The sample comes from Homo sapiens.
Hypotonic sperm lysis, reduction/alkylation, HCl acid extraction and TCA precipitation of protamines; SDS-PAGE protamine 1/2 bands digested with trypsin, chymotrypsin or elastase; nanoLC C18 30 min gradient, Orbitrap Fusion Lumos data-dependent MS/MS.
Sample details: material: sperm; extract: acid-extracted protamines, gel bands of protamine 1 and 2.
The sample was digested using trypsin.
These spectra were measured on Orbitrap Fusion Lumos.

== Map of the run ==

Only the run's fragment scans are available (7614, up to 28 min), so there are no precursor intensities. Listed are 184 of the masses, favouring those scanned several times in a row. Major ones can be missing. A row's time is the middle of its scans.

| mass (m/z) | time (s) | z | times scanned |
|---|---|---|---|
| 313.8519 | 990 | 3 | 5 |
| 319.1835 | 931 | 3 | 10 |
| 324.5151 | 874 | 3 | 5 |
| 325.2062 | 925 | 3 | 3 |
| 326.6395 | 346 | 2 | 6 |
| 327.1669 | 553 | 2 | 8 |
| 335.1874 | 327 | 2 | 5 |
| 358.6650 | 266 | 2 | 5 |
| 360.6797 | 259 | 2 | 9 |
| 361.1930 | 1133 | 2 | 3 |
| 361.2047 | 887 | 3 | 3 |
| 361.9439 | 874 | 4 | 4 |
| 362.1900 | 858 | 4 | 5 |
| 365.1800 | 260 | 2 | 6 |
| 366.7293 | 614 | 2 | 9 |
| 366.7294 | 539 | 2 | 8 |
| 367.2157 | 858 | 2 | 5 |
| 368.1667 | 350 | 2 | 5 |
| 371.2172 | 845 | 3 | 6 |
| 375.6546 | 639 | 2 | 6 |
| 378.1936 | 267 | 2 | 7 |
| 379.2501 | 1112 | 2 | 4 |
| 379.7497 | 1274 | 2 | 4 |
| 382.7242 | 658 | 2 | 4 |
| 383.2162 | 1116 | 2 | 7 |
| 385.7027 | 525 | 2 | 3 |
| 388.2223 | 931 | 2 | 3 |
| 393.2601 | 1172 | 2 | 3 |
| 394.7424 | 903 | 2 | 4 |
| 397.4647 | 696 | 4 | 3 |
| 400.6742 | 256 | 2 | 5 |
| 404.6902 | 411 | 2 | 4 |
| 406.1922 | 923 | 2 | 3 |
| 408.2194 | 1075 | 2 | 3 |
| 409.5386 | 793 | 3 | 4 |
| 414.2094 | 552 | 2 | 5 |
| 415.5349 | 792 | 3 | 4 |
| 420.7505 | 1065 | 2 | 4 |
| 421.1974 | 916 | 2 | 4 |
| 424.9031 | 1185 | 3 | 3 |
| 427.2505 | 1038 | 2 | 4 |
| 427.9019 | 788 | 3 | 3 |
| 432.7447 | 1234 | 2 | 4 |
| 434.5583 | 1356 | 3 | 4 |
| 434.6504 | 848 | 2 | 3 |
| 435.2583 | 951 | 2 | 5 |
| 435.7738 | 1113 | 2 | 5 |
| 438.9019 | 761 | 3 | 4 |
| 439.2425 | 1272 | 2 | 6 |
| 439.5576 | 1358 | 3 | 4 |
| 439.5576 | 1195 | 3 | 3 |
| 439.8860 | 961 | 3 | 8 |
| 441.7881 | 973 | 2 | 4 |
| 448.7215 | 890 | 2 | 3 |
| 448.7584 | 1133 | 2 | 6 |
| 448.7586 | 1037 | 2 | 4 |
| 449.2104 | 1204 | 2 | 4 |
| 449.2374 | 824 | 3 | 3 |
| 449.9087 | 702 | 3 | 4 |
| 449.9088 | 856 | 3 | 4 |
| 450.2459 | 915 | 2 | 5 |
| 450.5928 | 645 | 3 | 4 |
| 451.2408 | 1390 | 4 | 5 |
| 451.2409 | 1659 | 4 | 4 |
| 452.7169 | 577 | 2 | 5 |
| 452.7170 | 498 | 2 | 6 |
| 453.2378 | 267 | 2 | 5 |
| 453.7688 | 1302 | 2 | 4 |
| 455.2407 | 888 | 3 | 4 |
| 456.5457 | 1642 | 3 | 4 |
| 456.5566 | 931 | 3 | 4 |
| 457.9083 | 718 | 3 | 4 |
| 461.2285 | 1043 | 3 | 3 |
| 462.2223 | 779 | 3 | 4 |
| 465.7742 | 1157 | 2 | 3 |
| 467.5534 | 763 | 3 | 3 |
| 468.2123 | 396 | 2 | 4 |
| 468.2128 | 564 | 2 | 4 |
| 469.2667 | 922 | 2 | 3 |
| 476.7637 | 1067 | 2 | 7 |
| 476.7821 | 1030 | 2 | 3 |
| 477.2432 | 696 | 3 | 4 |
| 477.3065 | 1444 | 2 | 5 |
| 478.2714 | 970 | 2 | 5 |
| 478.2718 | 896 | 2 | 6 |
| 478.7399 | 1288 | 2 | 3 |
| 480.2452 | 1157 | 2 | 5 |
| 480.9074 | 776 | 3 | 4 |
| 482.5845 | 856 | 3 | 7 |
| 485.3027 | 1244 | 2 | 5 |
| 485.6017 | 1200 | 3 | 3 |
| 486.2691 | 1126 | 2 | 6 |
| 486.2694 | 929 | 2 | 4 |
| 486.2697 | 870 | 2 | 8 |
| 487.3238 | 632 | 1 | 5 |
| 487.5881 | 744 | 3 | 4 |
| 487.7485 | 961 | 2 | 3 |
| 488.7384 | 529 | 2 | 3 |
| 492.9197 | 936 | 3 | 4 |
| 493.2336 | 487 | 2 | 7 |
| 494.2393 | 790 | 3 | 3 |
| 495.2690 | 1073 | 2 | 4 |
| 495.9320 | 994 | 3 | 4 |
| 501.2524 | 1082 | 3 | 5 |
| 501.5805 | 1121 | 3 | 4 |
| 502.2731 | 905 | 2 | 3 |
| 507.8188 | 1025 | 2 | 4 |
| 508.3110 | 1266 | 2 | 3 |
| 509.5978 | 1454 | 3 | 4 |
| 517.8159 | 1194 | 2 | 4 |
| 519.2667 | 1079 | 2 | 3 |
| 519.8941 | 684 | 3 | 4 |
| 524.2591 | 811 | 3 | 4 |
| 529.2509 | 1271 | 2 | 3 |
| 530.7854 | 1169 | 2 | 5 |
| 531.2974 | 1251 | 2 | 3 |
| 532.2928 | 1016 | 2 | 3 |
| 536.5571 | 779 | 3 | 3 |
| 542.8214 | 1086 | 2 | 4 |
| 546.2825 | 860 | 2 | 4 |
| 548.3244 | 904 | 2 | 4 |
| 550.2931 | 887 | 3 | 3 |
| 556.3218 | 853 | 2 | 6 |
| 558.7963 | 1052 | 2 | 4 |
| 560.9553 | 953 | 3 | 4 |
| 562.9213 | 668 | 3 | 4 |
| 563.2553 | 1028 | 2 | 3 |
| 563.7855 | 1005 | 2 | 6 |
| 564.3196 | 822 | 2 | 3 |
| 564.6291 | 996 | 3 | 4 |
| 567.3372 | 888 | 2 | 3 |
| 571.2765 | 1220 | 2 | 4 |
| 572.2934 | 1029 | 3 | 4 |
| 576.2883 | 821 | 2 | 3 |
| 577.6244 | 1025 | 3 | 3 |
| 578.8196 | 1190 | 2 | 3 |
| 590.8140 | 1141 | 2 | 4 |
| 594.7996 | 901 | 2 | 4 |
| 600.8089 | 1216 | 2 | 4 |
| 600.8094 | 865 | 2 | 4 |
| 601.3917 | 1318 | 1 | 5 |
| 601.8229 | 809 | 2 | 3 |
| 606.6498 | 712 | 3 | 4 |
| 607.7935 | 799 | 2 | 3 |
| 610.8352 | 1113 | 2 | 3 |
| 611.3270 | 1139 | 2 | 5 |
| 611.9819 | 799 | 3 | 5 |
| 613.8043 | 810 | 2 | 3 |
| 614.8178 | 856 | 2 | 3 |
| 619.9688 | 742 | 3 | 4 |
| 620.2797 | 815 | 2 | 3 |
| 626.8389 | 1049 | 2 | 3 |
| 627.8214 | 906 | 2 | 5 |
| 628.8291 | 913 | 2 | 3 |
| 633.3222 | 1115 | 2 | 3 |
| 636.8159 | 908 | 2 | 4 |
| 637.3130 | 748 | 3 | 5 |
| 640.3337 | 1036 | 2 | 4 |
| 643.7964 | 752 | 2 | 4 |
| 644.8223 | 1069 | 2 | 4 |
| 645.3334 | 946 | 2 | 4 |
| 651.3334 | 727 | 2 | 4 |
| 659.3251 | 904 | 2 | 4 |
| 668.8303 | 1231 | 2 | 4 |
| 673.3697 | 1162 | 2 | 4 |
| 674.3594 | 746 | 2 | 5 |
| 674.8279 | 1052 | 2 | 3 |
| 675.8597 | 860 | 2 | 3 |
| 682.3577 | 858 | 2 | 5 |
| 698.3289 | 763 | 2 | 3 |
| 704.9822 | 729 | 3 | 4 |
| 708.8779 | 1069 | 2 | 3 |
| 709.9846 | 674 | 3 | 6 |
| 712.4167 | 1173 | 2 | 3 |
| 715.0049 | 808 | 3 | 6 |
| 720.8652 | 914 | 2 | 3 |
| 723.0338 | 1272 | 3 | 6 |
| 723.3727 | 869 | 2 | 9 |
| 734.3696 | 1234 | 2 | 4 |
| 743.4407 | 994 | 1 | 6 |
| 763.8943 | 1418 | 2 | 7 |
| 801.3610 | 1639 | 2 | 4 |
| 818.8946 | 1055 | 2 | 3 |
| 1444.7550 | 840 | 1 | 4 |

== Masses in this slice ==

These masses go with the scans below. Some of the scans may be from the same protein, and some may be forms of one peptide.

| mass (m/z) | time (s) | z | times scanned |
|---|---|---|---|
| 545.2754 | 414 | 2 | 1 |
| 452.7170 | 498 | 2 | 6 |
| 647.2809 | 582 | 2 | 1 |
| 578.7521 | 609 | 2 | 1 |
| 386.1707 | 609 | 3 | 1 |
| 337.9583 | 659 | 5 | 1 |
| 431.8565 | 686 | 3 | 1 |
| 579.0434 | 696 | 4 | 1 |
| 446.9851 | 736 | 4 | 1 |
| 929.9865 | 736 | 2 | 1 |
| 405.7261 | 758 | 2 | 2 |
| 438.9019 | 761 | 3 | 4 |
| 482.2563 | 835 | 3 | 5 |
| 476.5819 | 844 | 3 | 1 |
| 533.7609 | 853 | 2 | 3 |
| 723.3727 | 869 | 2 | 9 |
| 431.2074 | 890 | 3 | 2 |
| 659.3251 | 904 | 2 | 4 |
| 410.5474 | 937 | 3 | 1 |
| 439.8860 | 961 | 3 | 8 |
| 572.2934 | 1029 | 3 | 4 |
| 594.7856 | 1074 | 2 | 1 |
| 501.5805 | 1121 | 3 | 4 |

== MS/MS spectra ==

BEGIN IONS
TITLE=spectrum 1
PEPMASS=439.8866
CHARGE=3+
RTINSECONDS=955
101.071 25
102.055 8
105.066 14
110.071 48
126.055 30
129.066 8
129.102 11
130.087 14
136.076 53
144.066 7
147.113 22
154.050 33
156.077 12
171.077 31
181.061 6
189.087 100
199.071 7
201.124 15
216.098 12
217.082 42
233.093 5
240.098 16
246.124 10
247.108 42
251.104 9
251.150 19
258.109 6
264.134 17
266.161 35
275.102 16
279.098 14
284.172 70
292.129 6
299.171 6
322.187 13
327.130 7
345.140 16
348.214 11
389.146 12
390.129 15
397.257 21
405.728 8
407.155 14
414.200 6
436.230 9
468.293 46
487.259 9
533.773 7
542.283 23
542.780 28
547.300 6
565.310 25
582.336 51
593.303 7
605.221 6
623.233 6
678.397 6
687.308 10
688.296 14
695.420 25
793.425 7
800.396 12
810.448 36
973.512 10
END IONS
Match: SQ(deam)QYDLNALHK (leaning, 75%) / SQQ(deam)YDLNALHK (doubtful, 20%)
The peaks do not settle the modification site.
Protein: Semenogelin-1 (SEMG1, P04279) (or a close relative)
What each peak is for the leading candidate:
147.113	y1
284.172	y2
397.257	y3
468.293	y4
582.336	y5
695.420	y6
348.214	y6++
810.448	y7
405.728	y7++
973.512	y8
487.259	y8++
217.082	b2
345.140	b3
623.233	b5
129.102	y1-H2O
130.087	y1-NH3
266.161	y2-H2O
565.310	y5-NH3
678.397	y6-NH3
793.425	y7-NH3
542.283	y9-H2O++
542.780	y9-NH3++
199.071	b2-H2O
327.130	b3-H2O
605.221	b5-H2O
189.087	a2
251.104	internal-YD-CO
251.150	internal-LH
258.109	internal-Q(deam)Q
264.134	internal-QY-CO
279.098	internal-YD
292.129	internal-QY
299.171	internal-LNA
322.187	internal-ALH
407.155	internal-QYD
414.200	internal-DLNA
436.230	internal-NALH
101.071	immonium Q
110.071	immonium H
136.076	immonium Y

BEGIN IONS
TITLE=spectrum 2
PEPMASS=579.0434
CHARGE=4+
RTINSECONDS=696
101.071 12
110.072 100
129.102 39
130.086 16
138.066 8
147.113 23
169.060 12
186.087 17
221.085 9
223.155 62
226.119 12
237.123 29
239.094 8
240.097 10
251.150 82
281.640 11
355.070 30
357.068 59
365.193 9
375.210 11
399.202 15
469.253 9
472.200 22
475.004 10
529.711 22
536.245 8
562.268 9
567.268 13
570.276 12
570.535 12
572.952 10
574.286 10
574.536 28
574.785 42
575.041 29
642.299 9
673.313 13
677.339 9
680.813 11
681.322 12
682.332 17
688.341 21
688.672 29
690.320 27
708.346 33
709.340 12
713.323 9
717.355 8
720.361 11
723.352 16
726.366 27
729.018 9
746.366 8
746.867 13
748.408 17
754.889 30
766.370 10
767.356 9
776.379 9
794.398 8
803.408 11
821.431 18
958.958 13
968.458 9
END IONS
Match: HLGGSQQLLH(ox)NKQEGRDHDK (doubtful, 25%) / HLGGSQQLLHNKQEGRDH(ox)DK (doubtful, 10%) / other (leaning, 65%)
The peaks do not settle the modification site.
Protein: Semenogelin-1 (SEMG1, P04279), if the peptide is right
What each peak is for the leading candidate:
147.113	y1
399.202	y3
690.320	y11++
746.867	y12++
803.408	y13++
688.341	y18+++
251.150	b2
365.193	b4
708.346	b7
821.431	b8
129.102	y1-H2O
130.086	y1-NH3
709.340	y6-H2O
681.322	y11-H2O++
794.398	y13-H2O++
562.268	b6-H2O
281.640	b6-H2O++
223.155	a2
574.536	prec-H2O++++
574.785	prec-NH3++++
101.071	immonium Q
110.072	immonium H
575.041	prec-NH3++++ 13C
688.672	y18+++ 13C

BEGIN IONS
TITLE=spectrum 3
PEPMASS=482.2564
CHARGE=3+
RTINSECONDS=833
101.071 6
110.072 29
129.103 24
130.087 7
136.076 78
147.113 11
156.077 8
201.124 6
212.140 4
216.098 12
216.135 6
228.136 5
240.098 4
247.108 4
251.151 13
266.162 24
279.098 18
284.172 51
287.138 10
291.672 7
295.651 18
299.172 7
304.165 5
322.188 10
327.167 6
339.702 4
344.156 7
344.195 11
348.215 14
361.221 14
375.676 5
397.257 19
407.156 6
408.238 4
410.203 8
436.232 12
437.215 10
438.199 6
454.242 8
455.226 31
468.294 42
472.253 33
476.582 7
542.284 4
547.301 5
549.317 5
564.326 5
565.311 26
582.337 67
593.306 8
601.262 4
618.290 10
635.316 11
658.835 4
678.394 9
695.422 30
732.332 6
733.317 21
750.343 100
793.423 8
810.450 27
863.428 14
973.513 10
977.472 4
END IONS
Match: KSQQYDLNALHK (confident, 99%)
Protein: Semenogelin-1 (SEMG1, P04279) (or a close relative)
What each peak is:
147.113	y1
284.172	y2
397.257	y3
468.294	y4
582.337	y5
291.672	y5++
695.422	y6
348.215	y6++
810.450	y7
973.513	y8
658.835	y11++
216.135	b2
344.195	b3
472.253	b4
635.316	b5
750.343	b6
375.676	b6++
863.428	b7
977.472	b8
129.103	y1-H2O
130.087	y1-NH3
266.162	y2-H2O
565.311	y5-NH3
678.394	y6-NH3
339.702	y6-NH3++
793.423	y7-NH3
542.284	y9-H2O++
327.167	b3-NH3
454.242	b4-H2O
455.226	b4-NH3
618.290	b5-NH3
732.332	b6-H2O
733.317	b6-NH3
476.582	prec-NH3+++
216.098	internal-SQ
228.136	internal-LN
251.151	internal-LH
279.098	internal-YD
299.172	internal-LNA
322.188	internal-ALH
344.156	internal-SQQ
407.156	internal-QYD
436.232	internal-NALH
101.071	immonium Q
110.072	immonium H
136.076	immonium Y

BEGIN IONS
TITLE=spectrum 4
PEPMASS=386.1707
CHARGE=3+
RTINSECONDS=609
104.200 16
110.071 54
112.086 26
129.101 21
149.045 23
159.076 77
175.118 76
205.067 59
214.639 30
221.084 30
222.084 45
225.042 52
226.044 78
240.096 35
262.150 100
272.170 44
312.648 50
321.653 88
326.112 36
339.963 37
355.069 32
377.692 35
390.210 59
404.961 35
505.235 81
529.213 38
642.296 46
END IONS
Match: VDANDHDQSR (confident, 99%)
Protein: Semenogelin-1 (SEMG1, P04279)
What each peak is:
175.118	y1
262.150	y2
390.210	y3
505.235	y4
642.296	y5
321.653	y5++
529.213	y9++
312.648	y5-H2O++
110.071	immonium H
112.086	immonium R-NH3

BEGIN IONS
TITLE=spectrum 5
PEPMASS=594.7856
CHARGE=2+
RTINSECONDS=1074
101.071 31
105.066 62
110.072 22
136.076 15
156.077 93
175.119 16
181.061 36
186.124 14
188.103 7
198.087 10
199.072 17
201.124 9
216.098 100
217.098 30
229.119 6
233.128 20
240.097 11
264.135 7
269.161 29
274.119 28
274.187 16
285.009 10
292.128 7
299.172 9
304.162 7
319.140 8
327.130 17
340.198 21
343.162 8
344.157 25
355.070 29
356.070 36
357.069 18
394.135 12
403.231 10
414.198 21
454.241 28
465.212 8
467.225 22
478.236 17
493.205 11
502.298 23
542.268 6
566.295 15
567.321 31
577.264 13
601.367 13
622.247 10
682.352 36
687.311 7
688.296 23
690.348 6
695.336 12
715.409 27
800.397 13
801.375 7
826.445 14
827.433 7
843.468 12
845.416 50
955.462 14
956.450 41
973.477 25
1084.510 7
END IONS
Match: SQQYDLNALH (confident, 99%)
Protein: Semenogelin-1 (SEMG1, P04279) (or a close relative)
What each peak is:
156.077	y1
269.161	y2
340.198	y3
454.241	y4
567.321	y5
682.352	y6
845.416	y7
973.477	y8
216.098	b2
344.157	b3
622.247	b5
955.462	y8-H2O
956.450	y8-NH3
478.236	y8-H2O++
1084.510	y9-NH3
542.268	y9-H2O++
198.087	b2-H2O
199.072	b2-NH3
327.130	b3-NH3
188.103	a2
201.124	internal-DL-CO
229.119	internal-DL
264.135	internal-QY-CO
292.128	internal-QY
299.172	internal-LNA
343.162	internal-DLN
414.198	internal-DLNA
101.071	immonium Q
110.072	immonium H
136.076	immonium Y

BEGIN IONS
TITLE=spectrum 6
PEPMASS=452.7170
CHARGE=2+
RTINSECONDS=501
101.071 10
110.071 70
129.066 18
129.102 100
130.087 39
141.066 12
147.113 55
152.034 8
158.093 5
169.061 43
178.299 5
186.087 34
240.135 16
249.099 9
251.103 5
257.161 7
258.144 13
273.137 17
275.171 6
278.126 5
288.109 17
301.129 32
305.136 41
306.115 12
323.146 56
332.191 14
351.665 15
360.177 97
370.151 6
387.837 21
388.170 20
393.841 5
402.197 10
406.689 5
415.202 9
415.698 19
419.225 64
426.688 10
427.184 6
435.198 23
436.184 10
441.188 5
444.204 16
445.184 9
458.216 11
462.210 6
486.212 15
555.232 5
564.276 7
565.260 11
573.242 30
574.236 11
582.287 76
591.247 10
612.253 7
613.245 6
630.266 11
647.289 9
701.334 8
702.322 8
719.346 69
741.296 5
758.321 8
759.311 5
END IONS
Match: GQHYSGQK (confident, 99%)
Protein: Semenogelin-1 (SEMG1, P04279)
What each peak is:
147.113	y1
275.171	y2
332.191	y3
419.225	y4
582.287	y5
719.346	y6
360.177	y6++
186.087	b2
323.146	b3
486.212	b4
573.242	b5
630.266	b6
758.321	b7
129.102	y1-H2O
130.087	y1-NH3
257.161	y2-H2O
258.144	y2-NH3
402.197	y4-NH3
564.276	y5-H2O
565.260	y5-NH3
701.334	y6-H2O
702.322	y6-NH3
351.665	y6-NH3++
415.202	y7-H2O++
415.698	y7-NH3++
169.061	b2-NH3
305.136	b3-H2O
555.232	b5-H2O
612.253	b6-H2O
741.296	b7-NH3
158.093	a2
458.216	a4
444.204	prec-NH3++
251.103	internal-YS
273.137	internal-HY-CO
301.129	internal-HY
436.184	internal-YSGQ
445.184	internal-HYSG
101.071	immonium Q
110.071	immonium H

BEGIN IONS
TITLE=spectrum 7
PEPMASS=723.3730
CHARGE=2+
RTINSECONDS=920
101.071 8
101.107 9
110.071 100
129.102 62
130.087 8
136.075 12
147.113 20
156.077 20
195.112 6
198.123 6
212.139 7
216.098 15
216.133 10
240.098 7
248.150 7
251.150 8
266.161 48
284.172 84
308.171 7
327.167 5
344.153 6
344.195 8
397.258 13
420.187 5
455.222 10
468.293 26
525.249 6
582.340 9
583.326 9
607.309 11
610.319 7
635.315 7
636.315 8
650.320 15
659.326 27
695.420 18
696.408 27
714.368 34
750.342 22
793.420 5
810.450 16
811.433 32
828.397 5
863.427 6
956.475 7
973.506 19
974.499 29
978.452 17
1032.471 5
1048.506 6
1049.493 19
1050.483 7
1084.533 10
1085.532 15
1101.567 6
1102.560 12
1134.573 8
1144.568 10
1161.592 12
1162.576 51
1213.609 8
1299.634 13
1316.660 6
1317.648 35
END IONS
Against scan 3, the neutral mass is about 0.98 Da heavier. The peaks in common include scan 3's b3, b5, b6, b7, y1, y2, y3 and y4. Shifted by that mass: scan 3's b8 to 978.452, y5 to 583.326, y6 to 696.408, y7 to 811.433, y8 to 974.499.
Match: KSQQYDLN(deam)ALHK (confident, 99%)
Protein: Semenogelin-1 (SEMG1, P04279) (or a close relative)
What each peak is:
147.113	y1
284.172	y2
397.258	y3
468.293	y4
583.326	y5
696.408	y6
811.433	y7
974.499	y8
1102.560	y9
1317.648	y11
659.326	y11++
216.133	b2
344.195	b3
635.315	b5
750.342	b6
863.427	b7
978.452	b8
1049.493	b9
525.249	b9++
1162.576	b10
1299.634	b11
650.320	b11++
129.102	y1-H2O
130.087	y1-NH3
266.161	y2-H2O
793.420	y7-H2O
956.475	y8-H2O
1084.533	y9-H2O
1085.532	y9-NH3
198.123	b2-H2O
327.167	b3-NH3
455.222	b4-NH3
1032.471	b9-NH3
1144.568	b10-H2O
101.107	a1
1134.573	a10
714.368	prec-H2O++
216.098	internal-SQ
251.150	internal-LH
420.187	internal-QQY
101.071	immonium Q
110.071	immonium H
136.075	immonium Y

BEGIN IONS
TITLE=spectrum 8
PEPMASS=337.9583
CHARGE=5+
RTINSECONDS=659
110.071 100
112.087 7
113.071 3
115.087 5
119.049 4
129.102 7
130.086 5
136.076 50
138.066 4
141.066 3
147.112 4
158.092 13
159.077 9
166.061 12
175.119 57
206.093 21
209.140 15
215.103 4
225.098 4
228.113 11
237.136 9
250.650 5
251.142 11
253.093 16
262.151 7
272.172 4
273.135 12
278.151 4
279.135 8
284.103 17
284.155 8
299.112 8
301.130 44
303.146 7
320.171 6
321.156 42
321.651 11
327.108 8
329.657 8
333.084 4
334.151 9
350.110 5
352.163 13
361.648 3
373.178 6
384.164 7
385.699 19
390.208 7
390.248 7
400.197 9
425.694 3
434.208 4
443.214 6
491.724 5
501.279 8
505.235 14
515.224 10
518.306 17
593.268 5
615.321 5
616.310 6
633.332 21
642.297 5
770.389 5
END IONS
Match: TYHVDANDHDQSRK (confident, 99%)
Protein: Semenogelin-1 (SEMG1, P04279)
What each peak is:
147.112	y1
390.248	y3
518.306	y4
633.332	y5
770.389	y6
385.699	y6++
443.214	y7++
593.268	y10++
129.102	y1-H2O
130.086	y1-NH3
501.279	y4-NH3
250.650	y4-H2O++
251.142	y4-NH3++
615.321	y5-H2O
616.310	y5-NH3
434.208	y7-H2O++
491.724	y8-NH3++
384.164	b3-H2O
352.163	internal-HVD
400.197	internal-YHV
515.224	internal-YHVD
110.071	immonium H
112.087	immonium R-NH3
136.076	immonium Y

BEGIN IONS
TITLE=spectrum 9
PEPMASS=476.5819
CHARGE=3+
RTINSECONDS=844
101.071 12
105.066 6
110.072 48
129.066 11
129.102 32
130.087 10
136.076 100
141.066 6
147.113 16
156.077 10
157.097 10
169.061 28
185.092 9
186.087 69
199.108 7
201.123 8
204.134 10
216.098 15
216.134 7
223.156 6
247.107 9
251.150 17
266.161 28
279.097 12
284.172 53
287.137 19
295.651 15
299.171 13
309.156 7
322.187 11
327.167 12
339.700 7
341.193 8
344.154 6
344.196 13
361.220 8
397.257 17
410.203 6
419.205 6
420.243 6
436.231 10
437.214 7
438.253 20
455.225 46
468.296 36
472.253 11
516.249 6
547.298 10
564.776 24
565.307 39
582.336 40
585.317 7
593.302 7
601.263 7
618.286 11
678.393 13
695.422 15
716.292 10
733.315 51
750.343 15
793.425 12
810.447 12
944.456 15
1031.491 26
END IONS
Match: KSQ(-nh3)QYDLNALHK (tentative, 50%) / KSQQ(-nh3)YDLNALHK (doubtful, 25%) / other (doubtful, 25%)
The peaks do not settle the modification site.
Protein: Semenogelin-1 (SEMG1, P04279) (or a close relative), if the peptide is right
What each peak is for the leading candidate:
147.113	y1
284.172	y2
397.257	y3
468.296	y4
582.336	y5
695.422	y6
810.447	y7
216.134	b2
327.167	b3
455.225	b4
618.286	b5
733.315	b6
516.249	b9++
129.102	y1-H2O
130.087	y1-NH3
266.161	y2-H2O
565.307	y5-NH3
678.393	y6-NH3
339.700	y6-NH3++
793.425	y7-NH3
199.108	b2-NH3
309.156	b3-H2O
437.214	b4-H2O
601.263	b5-NH3
716.292	b6-NH3
299.171	a3
186.087	internal-NA
223.156	internal-LH-CO
251.150	internal-LH
279.097	internal-YD
322.187	internal-ALH
436.231	internal-NALH
101.071	immonium Q
110.072	immonium H
136.076	immonium Y

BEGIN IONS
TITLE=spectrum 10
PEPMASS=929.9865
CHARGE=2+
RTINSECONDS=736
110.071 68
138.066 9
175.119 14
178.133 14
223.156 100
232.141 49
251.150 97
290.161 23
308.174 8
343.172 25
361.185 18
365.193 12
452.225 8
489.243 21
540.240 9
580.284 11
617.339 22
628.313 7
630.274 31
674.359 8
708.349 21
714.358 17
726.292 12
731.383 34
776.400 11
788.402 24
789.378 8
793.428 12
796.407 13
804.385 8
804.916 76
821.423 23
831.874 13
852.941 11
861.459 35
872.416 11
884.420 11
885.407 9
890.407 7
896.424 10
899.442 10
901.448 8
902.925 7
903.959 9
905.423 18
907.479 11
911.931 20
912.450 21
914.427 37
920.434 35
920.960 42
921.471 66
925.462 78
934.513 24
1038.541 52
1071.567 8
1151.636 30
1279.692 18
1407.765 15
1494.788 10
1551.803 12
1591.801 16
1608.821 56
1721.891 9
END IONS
Match: HLGGSQQLLHNK(cam)QEGR (doubtful, 35%) / HLGGSQQLLH(cam)NKQEGR (doubtful, 35%) / other (doubtful, 30%)
The peaks do not settle the modification site.
Protein: Semenogelin-1 (SEMG1, P04279), if the peptide is right
What each peak is for the leading candidate:
175.119	y1
232.141	y2
361.185	y3
489.243	y4
674.359	y5
788.402	y6
925.462	y7
1038.541	y8
1151.636	y9
1279.692	y10
1407.765	y11
1494.788	y12
1551.803	y13
776.400	y13++
1608.821	y14
804.916	y14++
1721.891	y15
861.459	y15++
251.150	b2
308.174	b3
365.193	b4
452.225	b5
580.284	b6
708.349	b7
821.423	b8
934.513	b9
1071.567	b10
343.172	y3-H2O
1591.801	y14-NH3
796.407	y14-NH3++
852.941	y15-NH3++
290.161	b3-H2O
223.156	a2
793.428	a8
921.471	prec-NH3++
110.071	immonium H

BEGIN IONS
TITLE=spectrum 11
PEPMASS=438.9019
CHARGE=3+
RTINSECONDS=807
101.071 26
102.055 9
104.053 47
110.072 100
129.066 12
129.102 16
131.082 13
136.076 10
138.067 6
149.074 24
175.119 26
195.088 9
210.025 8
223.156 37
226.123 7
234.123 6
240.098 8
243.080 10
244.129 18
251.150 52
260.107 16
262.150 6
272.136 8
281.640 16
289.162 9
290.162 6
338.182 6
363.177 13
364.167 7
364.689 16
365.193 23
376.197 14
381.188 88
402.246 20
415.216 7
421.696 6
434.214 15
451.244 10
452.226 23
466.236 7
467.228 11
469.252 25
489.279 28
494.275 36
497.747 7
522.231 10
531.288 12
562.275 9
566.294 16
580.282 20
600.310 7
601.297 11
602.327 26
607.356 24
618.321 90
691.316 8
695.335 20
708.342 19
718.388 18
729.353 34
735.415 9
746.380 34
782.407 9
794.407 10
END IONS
Match: HLGGSQQLLHN(-nh3)K (leaning, 75%) / other (doubtful, 25%)
Protein: Semenogelin-1 (SEMG1, P04279), if the peptide is right
What each peak is:
244.129	y2
381.188	y3
494.275	y4
607.356	y5
735.415	y6
251.150	b2
365.193	b4
452.226	b5
580.282	b6
708.342	b7
129.102	y1-H2O
363.177	y3-H2O
718.388	y6-NH3
290.162	b3-H2O
434.214	b5-H2O
562.275	b6-H2O
281.640	b6-H2O++
691.316	b7-NH3
223.156	a2
101.071	immonium Q
110.072	immonium H

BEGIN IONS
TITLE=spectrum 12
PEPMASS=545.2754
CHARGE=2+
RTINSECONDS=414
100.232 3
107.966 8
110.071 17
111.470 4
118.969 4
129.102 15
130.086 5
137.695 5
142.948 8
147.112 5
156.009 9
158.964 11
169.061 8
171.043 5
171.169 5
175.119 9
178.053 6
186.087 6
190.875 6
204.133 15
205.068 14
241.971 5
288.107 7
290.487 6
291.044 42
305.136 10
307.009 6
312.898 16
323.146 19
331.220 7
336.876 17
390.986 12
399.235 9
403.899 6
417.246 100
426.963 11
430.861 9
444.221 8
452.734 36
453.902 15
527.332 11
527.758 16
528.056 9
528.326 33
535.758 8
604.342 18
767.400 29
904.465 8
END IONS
Relative to scan 6, the neutral mass is about 185.12 Da heavier. Recurring here: that scan's b2, b3 and y1. Moved by the same mass, divided by the ion's charge: scan 6's y4 to 604.342 (y6 here), y5 to 767.400 (y7 here), y6 to 904.465 (y8 here), y6++ to 452.734 (y8++ here).
Match: GQHYSGQKGK (confident, 99%)
Protein: Semenogelin-1 (SEMG1, P04279)
What each peak is:
147.112	y1
204.133	y2
604.342	y6
767.400	y7
904.465	y8
452.734	y8++
186.087	b2
323.146	b3
129.102	y1-H2O
130.086	y1-NH3
444.221	y8-NH3++
169.061	b2-NH3
305.136	b3-H2O
110.071	immonium H

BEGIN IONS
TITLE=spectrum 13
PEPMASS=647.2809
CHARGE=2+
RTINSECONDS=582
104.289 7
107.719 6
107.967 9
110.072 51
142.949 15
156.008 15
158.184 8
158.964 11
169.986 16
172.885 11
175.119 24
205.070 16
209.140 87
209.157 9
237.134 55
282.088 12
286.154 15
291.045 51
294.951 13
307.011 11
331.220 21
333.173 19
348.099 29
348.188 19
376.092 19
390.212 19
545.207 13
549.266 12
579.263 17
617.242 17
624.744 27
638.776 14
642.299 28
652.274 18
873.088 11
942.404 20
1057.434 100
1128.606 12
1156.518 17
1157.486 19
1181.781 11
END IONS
Compared with scan 4, this peptide measures about 137.06 Da heavier. Recurring here: scan 4's y1, y3 and y5.
Match: HVDANDHDQSR (confident, 99%)
Protein: Semenogelin-1 (SEMG1, P04279)
What each peak is:
175.119	y1
390.212	y3
642.299	y5
942.404	y8
1057.434	y9
1156.518	y10
237.134	b2
652.274	b6
209.140	a2
638.776	prec-NH3++
110.072	immonium H

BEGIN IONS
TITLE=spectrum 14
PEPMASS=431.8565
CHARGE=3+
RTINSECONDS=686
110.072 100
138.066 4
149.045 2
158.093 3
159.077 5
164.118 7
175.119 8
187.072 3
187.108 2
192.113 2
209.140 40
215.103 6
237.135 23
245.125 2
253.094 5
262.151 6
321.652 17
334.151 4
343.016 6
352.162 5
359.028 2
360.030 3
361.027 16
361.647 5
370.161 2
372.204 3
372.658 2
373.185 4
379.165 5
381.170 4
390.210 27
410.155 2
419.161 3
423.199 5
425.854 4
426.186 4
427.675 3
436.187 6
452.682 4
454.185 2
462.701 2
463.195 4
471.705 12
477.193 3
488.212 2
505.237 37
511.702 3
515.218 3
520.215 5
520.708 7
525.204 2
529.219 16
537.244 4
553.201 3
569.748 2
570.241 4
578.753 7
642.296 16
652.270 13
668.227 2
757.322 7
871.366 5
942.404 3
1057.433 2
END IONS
Same neutral mass as scan 13, in a different charge state, but 2 min later. The peaks in common include scan 13's b2, b6, y1, y3, y5, y8 and y9.
Match: HVDANDHDQSR (confident, 99%)
Protein: Semenogelin-1 (SEMG1, P04279)
What each peak is:
175.119	y1
262.151	y2
390.210	y3
505.237	y4
642.296	y5
321.652	y5++
757.322	y6
379.165	y6++
871.366	y7
436.187	y7++
942.404	y8
471.705	y8++
1057.433	y9
529.219	y9++
578.753	y10++
237.135	b2
352.162	b3
423.199	b4
537.244	b5
652.270	b6
452.682	b8++
158.093	y1-NH3
245.125	y2-NH3
372.204	y3-H2O
373.185	y3-NH3
488.212	y4-NH3
370.161	y6-H2O++
427.675	y7-NH3++
462.701	y8-H2O++
463.195	y8-NH3++
520.708	y9-NH3++
569.748	y10-H2O++
570.241	y10-NH3++
334.151	b3-H2O
520.215	b5-NH3
209.140	a2
425.854	prec-H2O+++
426.186	prec-NH3+++
159.077	internal-DA-CO
187.072	internal-DA
187.108	internal-VD-CO
215.103	internal-VD
253.094	internal-DH
110.072	immonium H

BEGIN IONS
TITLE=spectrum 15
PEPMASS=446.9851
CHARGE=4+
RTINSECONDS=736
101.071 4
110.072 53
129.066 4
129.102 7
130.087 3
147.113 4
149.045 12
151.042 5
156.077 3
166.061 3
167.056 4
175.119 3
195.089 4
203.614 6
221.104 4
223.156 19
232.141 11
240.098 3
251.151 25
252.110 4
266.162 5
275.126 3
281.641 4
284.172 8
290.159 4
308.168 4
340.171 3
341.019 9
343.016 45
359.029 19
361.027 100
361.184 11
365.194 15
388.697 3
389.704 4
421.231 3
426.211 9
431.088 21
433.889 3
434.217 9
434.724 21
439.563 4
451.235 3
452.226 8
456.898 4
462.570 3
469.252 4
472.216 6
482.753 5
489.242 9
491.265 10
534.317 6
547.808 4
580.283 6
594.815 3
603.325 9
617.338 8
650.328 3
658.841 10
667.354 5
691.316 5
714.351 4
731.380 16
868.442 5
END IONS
Match: HLGGSQQ(-nh3)LLHNKQEGR (leaning, 75%) / other (doubtful, 25%)
Protein: Semenogelin-1 (SEMG1, P04279), if the peptide is right
What each peak is:
175.119	y1
232.141	y2
361.184	y3
489.242	y4
617.338	y5
731.380	y6
868.442	y7
434.724	y7++
491.265	y8++
547.808	y9++
603.325	y10++
667.354	y11++
251.151	b2
365.194	b4
452.226	b5
580.283	b6
691.316	b7
472.216	y4-NH3
714.351	y6-NH3
426.211	y7-NH3++
482.753	y8-NH3++
594.815	y10-NH3++
658.841	y11-NH3++
290.159	b3-H2O
434.217	b5-H2O
281.641	b6-H2O++
223.156	a2
240.098	internal-QQ(-nh3)
252.110	internal-HN
101.071	immonium Q
110.072	immonium H

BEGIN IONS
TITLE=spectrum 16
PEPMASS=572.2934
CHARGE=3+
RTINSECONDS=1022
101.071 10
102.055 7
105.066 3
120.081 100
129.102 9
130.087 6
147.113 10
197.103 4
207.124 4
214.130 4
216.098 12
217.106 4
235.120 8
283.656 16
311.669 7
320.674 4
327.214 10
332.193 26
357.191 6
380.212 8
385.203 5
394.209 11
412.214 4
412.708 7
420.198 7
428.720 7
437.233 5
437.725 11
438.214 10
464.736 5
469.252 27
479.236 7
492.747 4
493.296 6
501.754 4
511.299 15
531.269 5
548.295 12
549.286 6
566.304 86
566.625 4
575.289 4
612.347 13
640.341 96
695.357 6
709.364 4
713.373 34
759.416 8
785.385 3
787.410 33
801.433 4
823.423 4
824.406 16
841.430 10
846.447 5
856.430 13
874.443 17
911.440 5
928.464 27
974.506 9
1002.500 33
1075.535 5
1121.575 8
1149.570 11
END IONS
Match: GRLPSEFSQFPHGQK (confident, 99%)
Protein: Semenogelin-1 (SEMG1, P04279)
What each peak is:
147.113	y1
332.193	y3
469.252	y4
566.304	y5
283.656	y5++
713.373	y6
357.191	y6++
841.430	y7
928.464	y8
464.736	y8++
1075.535	y9
214.130	b2
327.214	b3
511.299	b5
640.341	b6
320.674	b6++
787.410	b7
394.209	b7++
874.443	b8
437.725	b8++
1002.500	b9
501.754	b9++
1149.570	b10
575.289	b10++
129.102	y1-H2O
130.087	y1-NH3
824.406	y7-NH3
412.708	y7-NH3++
911.440	y8-NH3
197.103	b2-NH3
311.669	b6-H2O++
385.203	b7-H2O++
856.430	b8-H2O
428.720	b8-H2O++
492.747	b9-H2O++
612.347	a6
759.416	a7
846.447	a8
974.506	a9
1121.575	a10
207.124	internal-PH-CO
216.098	internal-SQ
235.120	internal-PH
420.198	internal-PHGQ
101.071	immonium Q
102.055	immonium E
120.081	immonium F

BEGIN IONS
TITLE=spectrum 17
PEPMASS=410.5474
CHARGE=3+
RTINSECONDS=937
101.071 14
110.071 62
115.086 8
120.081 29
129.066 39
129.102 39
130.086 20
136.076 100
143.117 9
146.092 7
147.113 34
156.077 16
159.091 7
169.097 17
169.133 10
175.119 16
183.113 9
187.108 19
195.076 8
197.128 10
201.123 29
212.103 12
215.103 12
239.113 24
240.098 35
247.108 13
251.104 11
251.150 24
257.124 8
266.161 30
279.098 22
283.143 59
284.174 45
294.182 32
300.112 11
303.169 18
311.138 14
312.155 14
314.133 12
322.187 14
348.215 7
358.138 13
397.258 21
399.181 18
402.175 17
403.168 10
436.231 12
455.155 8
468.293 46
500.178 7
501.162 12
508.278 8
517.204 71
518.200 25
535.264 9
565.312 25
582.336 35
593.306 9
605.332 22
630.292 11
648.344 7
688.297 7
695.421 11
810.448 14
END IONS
Relative to scan 3, the neutral mass is about 215.13 Da lighter. The peaks in common include that scan's y1, y2, y3, y4, y5, y6, y6++ and y7. Moved by the same mass: that scan's b4 to 257.124 (b2 here).
Match: QQYDLNALHK (confident, 99%)
Protein: Semenogelin-1 (SEMG1, P04279) (or a close relative)
What each peak is:
147.113	y1
284.174	y2
397.258	y3
468.293	y4
582.336	y5
695.421	y6
348.215	y6++
810.448	y7
257.124	b2
129.102	y1-H2O
130.086	y1-NH3
266.161	y2-H2O
565.312	y5-NH3
239.113	b2-H2O
240.098	b2-NH3
402.175	b3-H2O
517.204	b4-H2O
630.292	b5-H2O
101.071	a1
251.104	internal-YD-CO
251.150	internal-LH
279.098	internal-YD
322.187	internal-ALH
436.231	internal-NALH
110.071	immonium H
136.076	immonium Y

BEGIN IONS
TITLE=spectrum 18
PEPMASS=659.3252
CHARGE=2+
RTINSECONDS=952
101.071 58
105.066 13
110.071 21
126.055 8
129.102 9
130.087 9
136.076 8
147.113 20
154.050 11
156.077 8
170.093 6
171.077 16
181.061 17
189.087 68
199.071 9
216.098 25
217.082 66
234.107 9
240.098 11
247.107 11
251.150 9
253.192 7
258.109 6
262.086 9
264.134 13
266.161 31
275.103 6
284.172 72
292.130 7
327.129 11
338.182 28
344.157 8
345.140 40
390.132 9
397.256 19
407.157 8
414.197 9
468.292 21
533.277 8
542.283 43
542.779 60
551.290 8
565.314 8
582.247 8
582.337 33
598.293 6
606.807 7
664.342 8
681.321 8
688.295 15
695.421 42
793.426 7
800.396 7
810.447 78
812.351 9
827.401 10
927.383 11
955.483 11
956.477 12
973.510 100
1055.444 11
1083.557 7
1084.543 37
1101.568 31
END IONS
Against scan 7, the neutral mass is about 128.10 Da lighter. Recurring here: scan 7's y1, y2, y3 and y4.
Match: SQ(deam)QYDLNALHK (confident, 98%)
Protein: Semenogelin-1 (SEMG1, P04279) (or a close relative)
What each peak is:
147.113	y1
284.172	y2
397.256	y3
468.292	y4
582.337	y5
695.421	y6
810.447	y7
973.510	y8
1101.568	y9
551.290	y9++
217.082	b2
345.140	b3
129.102	y1-H2O
130.087	y1-NH3
266.161	y2-H2O
565.314	y5-NH3
793.426	y7-NH3
956.477	y8-NH3
1083.557	y9-H2O
1084.543	y9-NH3
542.283	y9-H2O++
542.779	y9-NH3++
606.807	y10-H2O++
199.071	b2-H2O
327.129	b3-H2O
189.087	a2
251.150	internal-LH
258.109	internal-Q(deam)Q
264.134	internal-QY-CO
292.130	internal-QY
407.157	internal-QYD
414.197	internal-DLNA
101.071	immonium Q
110.071	immonium H
136.076	immonium Y

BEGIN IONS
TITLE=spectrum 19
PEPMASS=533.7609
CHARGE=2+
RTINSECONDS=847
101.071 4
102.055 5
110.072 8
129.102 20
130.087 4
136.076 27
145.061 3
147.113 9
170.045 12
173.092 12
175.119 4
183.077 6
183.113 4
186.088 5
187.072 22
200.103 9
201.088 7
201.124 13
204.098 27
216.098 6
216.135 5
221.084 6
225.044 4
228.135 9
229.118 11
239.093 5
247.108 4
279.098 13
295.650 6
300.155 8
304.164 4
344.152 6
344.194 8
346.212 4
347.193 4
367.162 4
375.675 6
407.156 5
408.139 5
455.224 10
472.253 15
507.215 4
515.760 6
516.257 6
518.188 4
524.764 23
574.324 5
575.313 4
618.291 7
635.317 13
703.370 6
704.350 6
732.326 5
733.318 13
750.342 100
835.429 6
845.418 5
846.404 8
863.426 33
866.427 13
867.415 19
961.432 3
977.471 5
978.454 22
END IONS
Compared with scan 3, the neutral mass is about 378.24 Da lighter. The peaks in common include that scan's b2, b3, b4, b5, b6, b6++, b7 and b8. Shifted by that mass: that scan's y5 to 204.098 (y2 here).
Match: KSQQYDLNA (confident, 99%)
Protein: Semenogelin-1 (SEMG1, P04279) (or a close relative)
What each peak is:
204.098	y2
216.135	b2
344.194	b3
472.253	b4
635.317	b5
750.342	b6
375.675	b6++
863.426	b7
977.471	b8
186.088	y2-H2O
187.072	y2-NH3
300.155	y3-NH3
455.224	b4-NH3
618.291	b5-NH3
732.326	b6-H2O
733.318	b6-NH3
367.162	b6-NH3++
845.418	b7-H2O
846.404	b7-NH3
835.429	a7
201.124	internal-DL-CO
216.098	internal-SQ
228.135	internal-LN
229.118	internal-DL
279.098	internal-YD
407.156	internal-QYD
101.071	immonium Q
136.076	immonium Y

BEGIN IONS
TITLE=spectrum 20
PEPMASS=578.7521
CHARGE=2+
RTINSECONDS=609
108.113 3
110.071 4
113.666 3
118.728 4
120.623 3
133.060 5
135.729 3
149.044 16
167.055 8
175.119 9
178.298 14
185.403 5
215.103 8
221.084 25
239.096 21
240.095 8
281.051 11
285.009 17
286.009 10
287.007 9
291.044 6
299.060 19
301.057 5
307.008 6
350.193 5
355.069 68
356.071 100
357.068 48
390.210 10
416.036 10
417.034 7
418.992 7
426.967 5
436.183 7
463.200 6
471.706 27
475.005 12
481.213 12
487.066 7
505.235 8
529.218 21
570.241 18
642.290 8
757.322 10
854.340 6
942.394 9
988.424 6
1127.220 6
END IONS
The same neutral mass as scan 4, at another charge and at about the same time. The peaks in common include that scan's y1, y3, y4, y5 and y9++.
Match: VDANDHDQSR (confident, 99%)
Protein: Semenogelin-1 (SEMG1, P04279)
What each peak is:
175.119	y1
390.210	y3
505.235	y4
642.290	y5
757.322	y6
436.183	y7++
942.394	y8
471.706	y8++
529.218	y9++
215.103	b2
854.340	y7-NH3
570.241	prec-NH3++
110.071	immonium H

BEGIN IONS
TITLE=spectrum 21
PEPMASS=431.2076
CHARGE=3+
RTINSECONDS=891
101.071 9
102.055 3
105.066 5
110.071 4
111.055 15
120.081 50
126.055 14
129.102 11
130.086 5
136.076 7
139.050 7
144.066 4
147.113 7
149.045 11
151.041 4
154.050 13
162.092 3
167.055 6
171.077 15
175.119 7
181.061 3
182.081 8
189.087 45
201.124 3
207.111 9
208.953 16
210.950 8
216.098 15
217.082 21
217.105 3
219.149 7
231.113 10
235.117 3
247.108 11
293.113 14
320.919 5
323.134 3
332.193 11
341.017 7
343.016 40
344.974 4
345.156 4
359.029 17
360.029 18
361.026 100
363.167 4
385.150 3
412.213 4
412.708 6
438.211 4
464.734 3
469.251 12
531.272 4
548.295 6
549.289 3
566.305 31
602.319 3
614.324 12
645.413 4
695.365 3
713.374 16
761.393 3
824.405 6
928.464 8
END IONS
Against scan 16, this peptide measures about 423.26 Da lighter. Shared peaks include that scan's y1, y3, y4, y5, y6, y8 and y8++. Shifted by that mass: scan 16's b6 to 217.082 (b2 here).
Match: SEFSQFPHGQK (confident, 99%)
Protein: Semenogelin-1 (SEMG1, P04279)
What each peak is:
147.113	y1
332.193	y3
469.251	y4
566.305	y5
713.374	y6
928.464	y8
464.734	y8++
217.082	b2
129.102	y1-H2O
130.086	y1-NH3
824.405	y7-NH3
412.708	y7-NH3++
189.087	a2
345.156	internal-FSQ-H2O
363.167	internal-FSQ
101.071	immonium Q
102.055	immonium E
110.071	immonium H
120.081	immonium F

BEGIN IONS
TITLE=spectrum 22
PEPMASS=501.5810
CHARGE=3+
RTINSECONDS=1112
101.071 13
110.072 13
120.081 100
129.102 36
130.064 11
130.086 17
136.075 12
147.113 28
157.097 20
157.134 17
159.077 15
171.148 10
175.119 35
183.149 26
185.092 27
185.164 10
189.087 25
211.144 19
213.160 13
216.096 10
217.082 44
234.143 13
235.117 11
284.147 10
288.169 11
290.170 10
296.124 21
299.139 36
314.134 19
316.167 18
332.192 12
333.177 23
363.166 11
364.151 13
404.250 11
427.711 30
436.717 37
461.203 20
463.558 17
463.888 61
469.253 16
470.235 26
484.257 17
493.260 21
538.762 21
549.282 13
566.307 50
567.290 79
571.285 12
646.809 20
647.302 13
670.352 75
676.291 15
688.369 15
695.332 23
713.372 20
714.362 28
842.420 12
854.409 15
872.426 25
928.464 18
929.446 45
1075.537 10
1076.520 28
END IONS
Match: LPSEFSQFPHGQ(deam)K (fairly confident, 85%) / LPSEFSQ(deam)FPHGQK (doubtful, 10%)
The peaks do not settle the modification site.
Protein: Semenogelin-1 (SEMG1, P04279)
What each peak is for the leading candidate:
147.113	y1
333.177	y3
470.235	y4
567.290	y5
284.147	y5++
714.362	y6
842.420	y7
929.446	y8
1076.520	y9
538.762	y9++
646.809	y11++
695.332	y12++
463.888	y12+++
211.144	b2
129.102	y1-H2O
130.086	y1-NH3
183.149	a2
296.124	internal-PSE-H2O
314.134	internal-PSE
363.166	internal-FSQ
364.151	internal-SEF
461.203	internal-PSEF
676.291	internal-PSEFSQ
101.071	immonium Q
110.072	immonium H
120.081	immonium F

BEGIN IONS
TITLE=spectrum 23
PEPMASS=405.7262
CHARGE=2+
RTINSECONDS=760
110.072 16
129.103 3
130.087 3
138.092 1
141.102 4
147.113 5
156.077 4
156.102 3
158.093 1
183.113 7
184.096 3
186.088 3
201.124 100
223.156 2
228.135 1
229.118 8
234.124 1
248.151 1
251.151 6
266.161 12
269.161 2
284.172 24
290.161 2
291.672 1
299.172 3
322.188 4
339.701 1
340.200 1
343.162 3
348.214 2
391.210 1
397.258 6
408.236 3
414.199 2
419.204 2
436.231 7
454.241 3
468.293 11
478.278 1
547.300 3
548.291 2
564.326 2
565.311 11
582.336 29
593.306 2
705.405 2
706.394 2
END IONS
Relative to scan 17, the neutral mass is about 419.18 Da lighter. Recurring here: scan 17's y1, y2, y3, y4, y5 and y6++.
Match: DLNALHK (confident, 99%)
Protein: Semenogelin-1 (SEMG1, P04279) (or a close relative)
What each peak is:
147.113	y1
284.172	y2
397.258	y3
468.293	y4
582.336	y5
291.672	y5++
348.214	y6++
229.118	b2
343.162	b3
414.199	b4
129.103	y1-H2O
130.087	y1-NH3
266.161	y2-H2O
565.311	y5-NH3
339.701	y6-NH3++
201.124	a2
158.093	internal-NA-CO
186.088	internal-NA
223.156	internal-LH-CO
228.135	internal-LN
251.151	internal-LH
299.172	internal-LNA
322.188	internal-ALH
436.231	internal-NALH
110.072	immonium H

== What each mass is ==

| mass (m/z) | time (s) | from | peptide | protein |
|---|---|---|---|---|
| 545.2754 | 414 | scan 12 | GQHYSGQKGK | SEMG1 |
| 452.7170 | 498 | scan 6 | GQHYSGQK | SEMG1 |
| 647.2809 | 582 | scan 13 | HVDANDHDQSR | SEMG1 |
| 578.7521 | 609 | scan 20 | VDANDHDQSR | SEMG1 |
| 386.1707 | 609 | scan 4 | VDANDHDQSR | SEMG1 |
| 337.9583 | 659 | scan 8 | TYHVDANDHDQSRK | SEMG1 |
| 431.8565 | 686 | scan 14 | HVDANDHDQSR | SEMG1 |
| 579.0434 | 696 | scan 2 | HLGGSQQLLH(ox)NKQEGRDHDK (only a guess) | SEMG1, if the peptide is right |
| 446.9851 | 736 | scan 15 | HLGGSQQ(-nh3)LLHNKQEGR (uncertain) | SEMG1, if the peptide is right |
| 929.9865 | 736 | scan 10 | HLGGSQQLLHNK(cam)QEGR (only a guess) | SEMG1, if the peptide is right |
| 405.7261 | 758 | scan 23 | DLNALHK | SEMG1 (or a close relative) |
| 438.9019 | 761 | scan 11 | HLGGSQQLLHN(-nh3)K (uncertain) | SEMG1, if the peptide is right |
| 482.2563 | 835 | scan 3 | KSQQYDLNALHK | SEMG1 (or a close relative) |
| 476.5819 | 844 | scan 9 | KSQ(-nh3)QYDLNALHK (only a guess) | SEMG1 (or a close relative), if the peptide is right |
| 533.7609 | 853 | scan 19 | KSQQYDLNA | SEMG1 (or a close relative) |
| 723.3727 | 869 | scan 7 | KSQQYDLN(deam)ALHK | SEMG1 (or a close relative) |
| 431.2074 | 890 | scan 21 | SEFSQFPHGQK | SEMG1 |
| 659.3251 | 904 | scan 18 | SQ(deam)QYDLNALHK | SEMG1 (or a close relative) |
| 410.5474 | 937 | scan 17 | QQYDLNALHK | SEMG1 (or a close relative) |
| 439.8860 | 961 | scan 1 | SQ(deam)QYDLNALHK (site uncertain) | SEMG1 (or a close relative) |
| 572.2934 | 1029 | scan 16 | GRLPSEFSQFPHGQK | SEMG1 |
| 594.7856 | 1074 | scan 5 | SQQYDLNALH | SEMG1 (or a close relative) |
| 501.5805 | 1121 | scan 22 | LPSEFSQFPHGQ(deam)K (site uncertain) | SEMG1 |

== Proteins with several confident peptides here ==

- Scans 1, 3, 4, 5, 6, 7, 8, 12, 13, 14, 16, 17, 18, 19, 20, 21, 22 and 23: 14 peptides of Semenogelin-1 (SEMG1, P04279). These scans cover residues 30-54 and 68-92 of its 462 residues. 6 of the peptides could also come from a close relative. Scans 2, 9, 10, 11 and 15 may belong here too.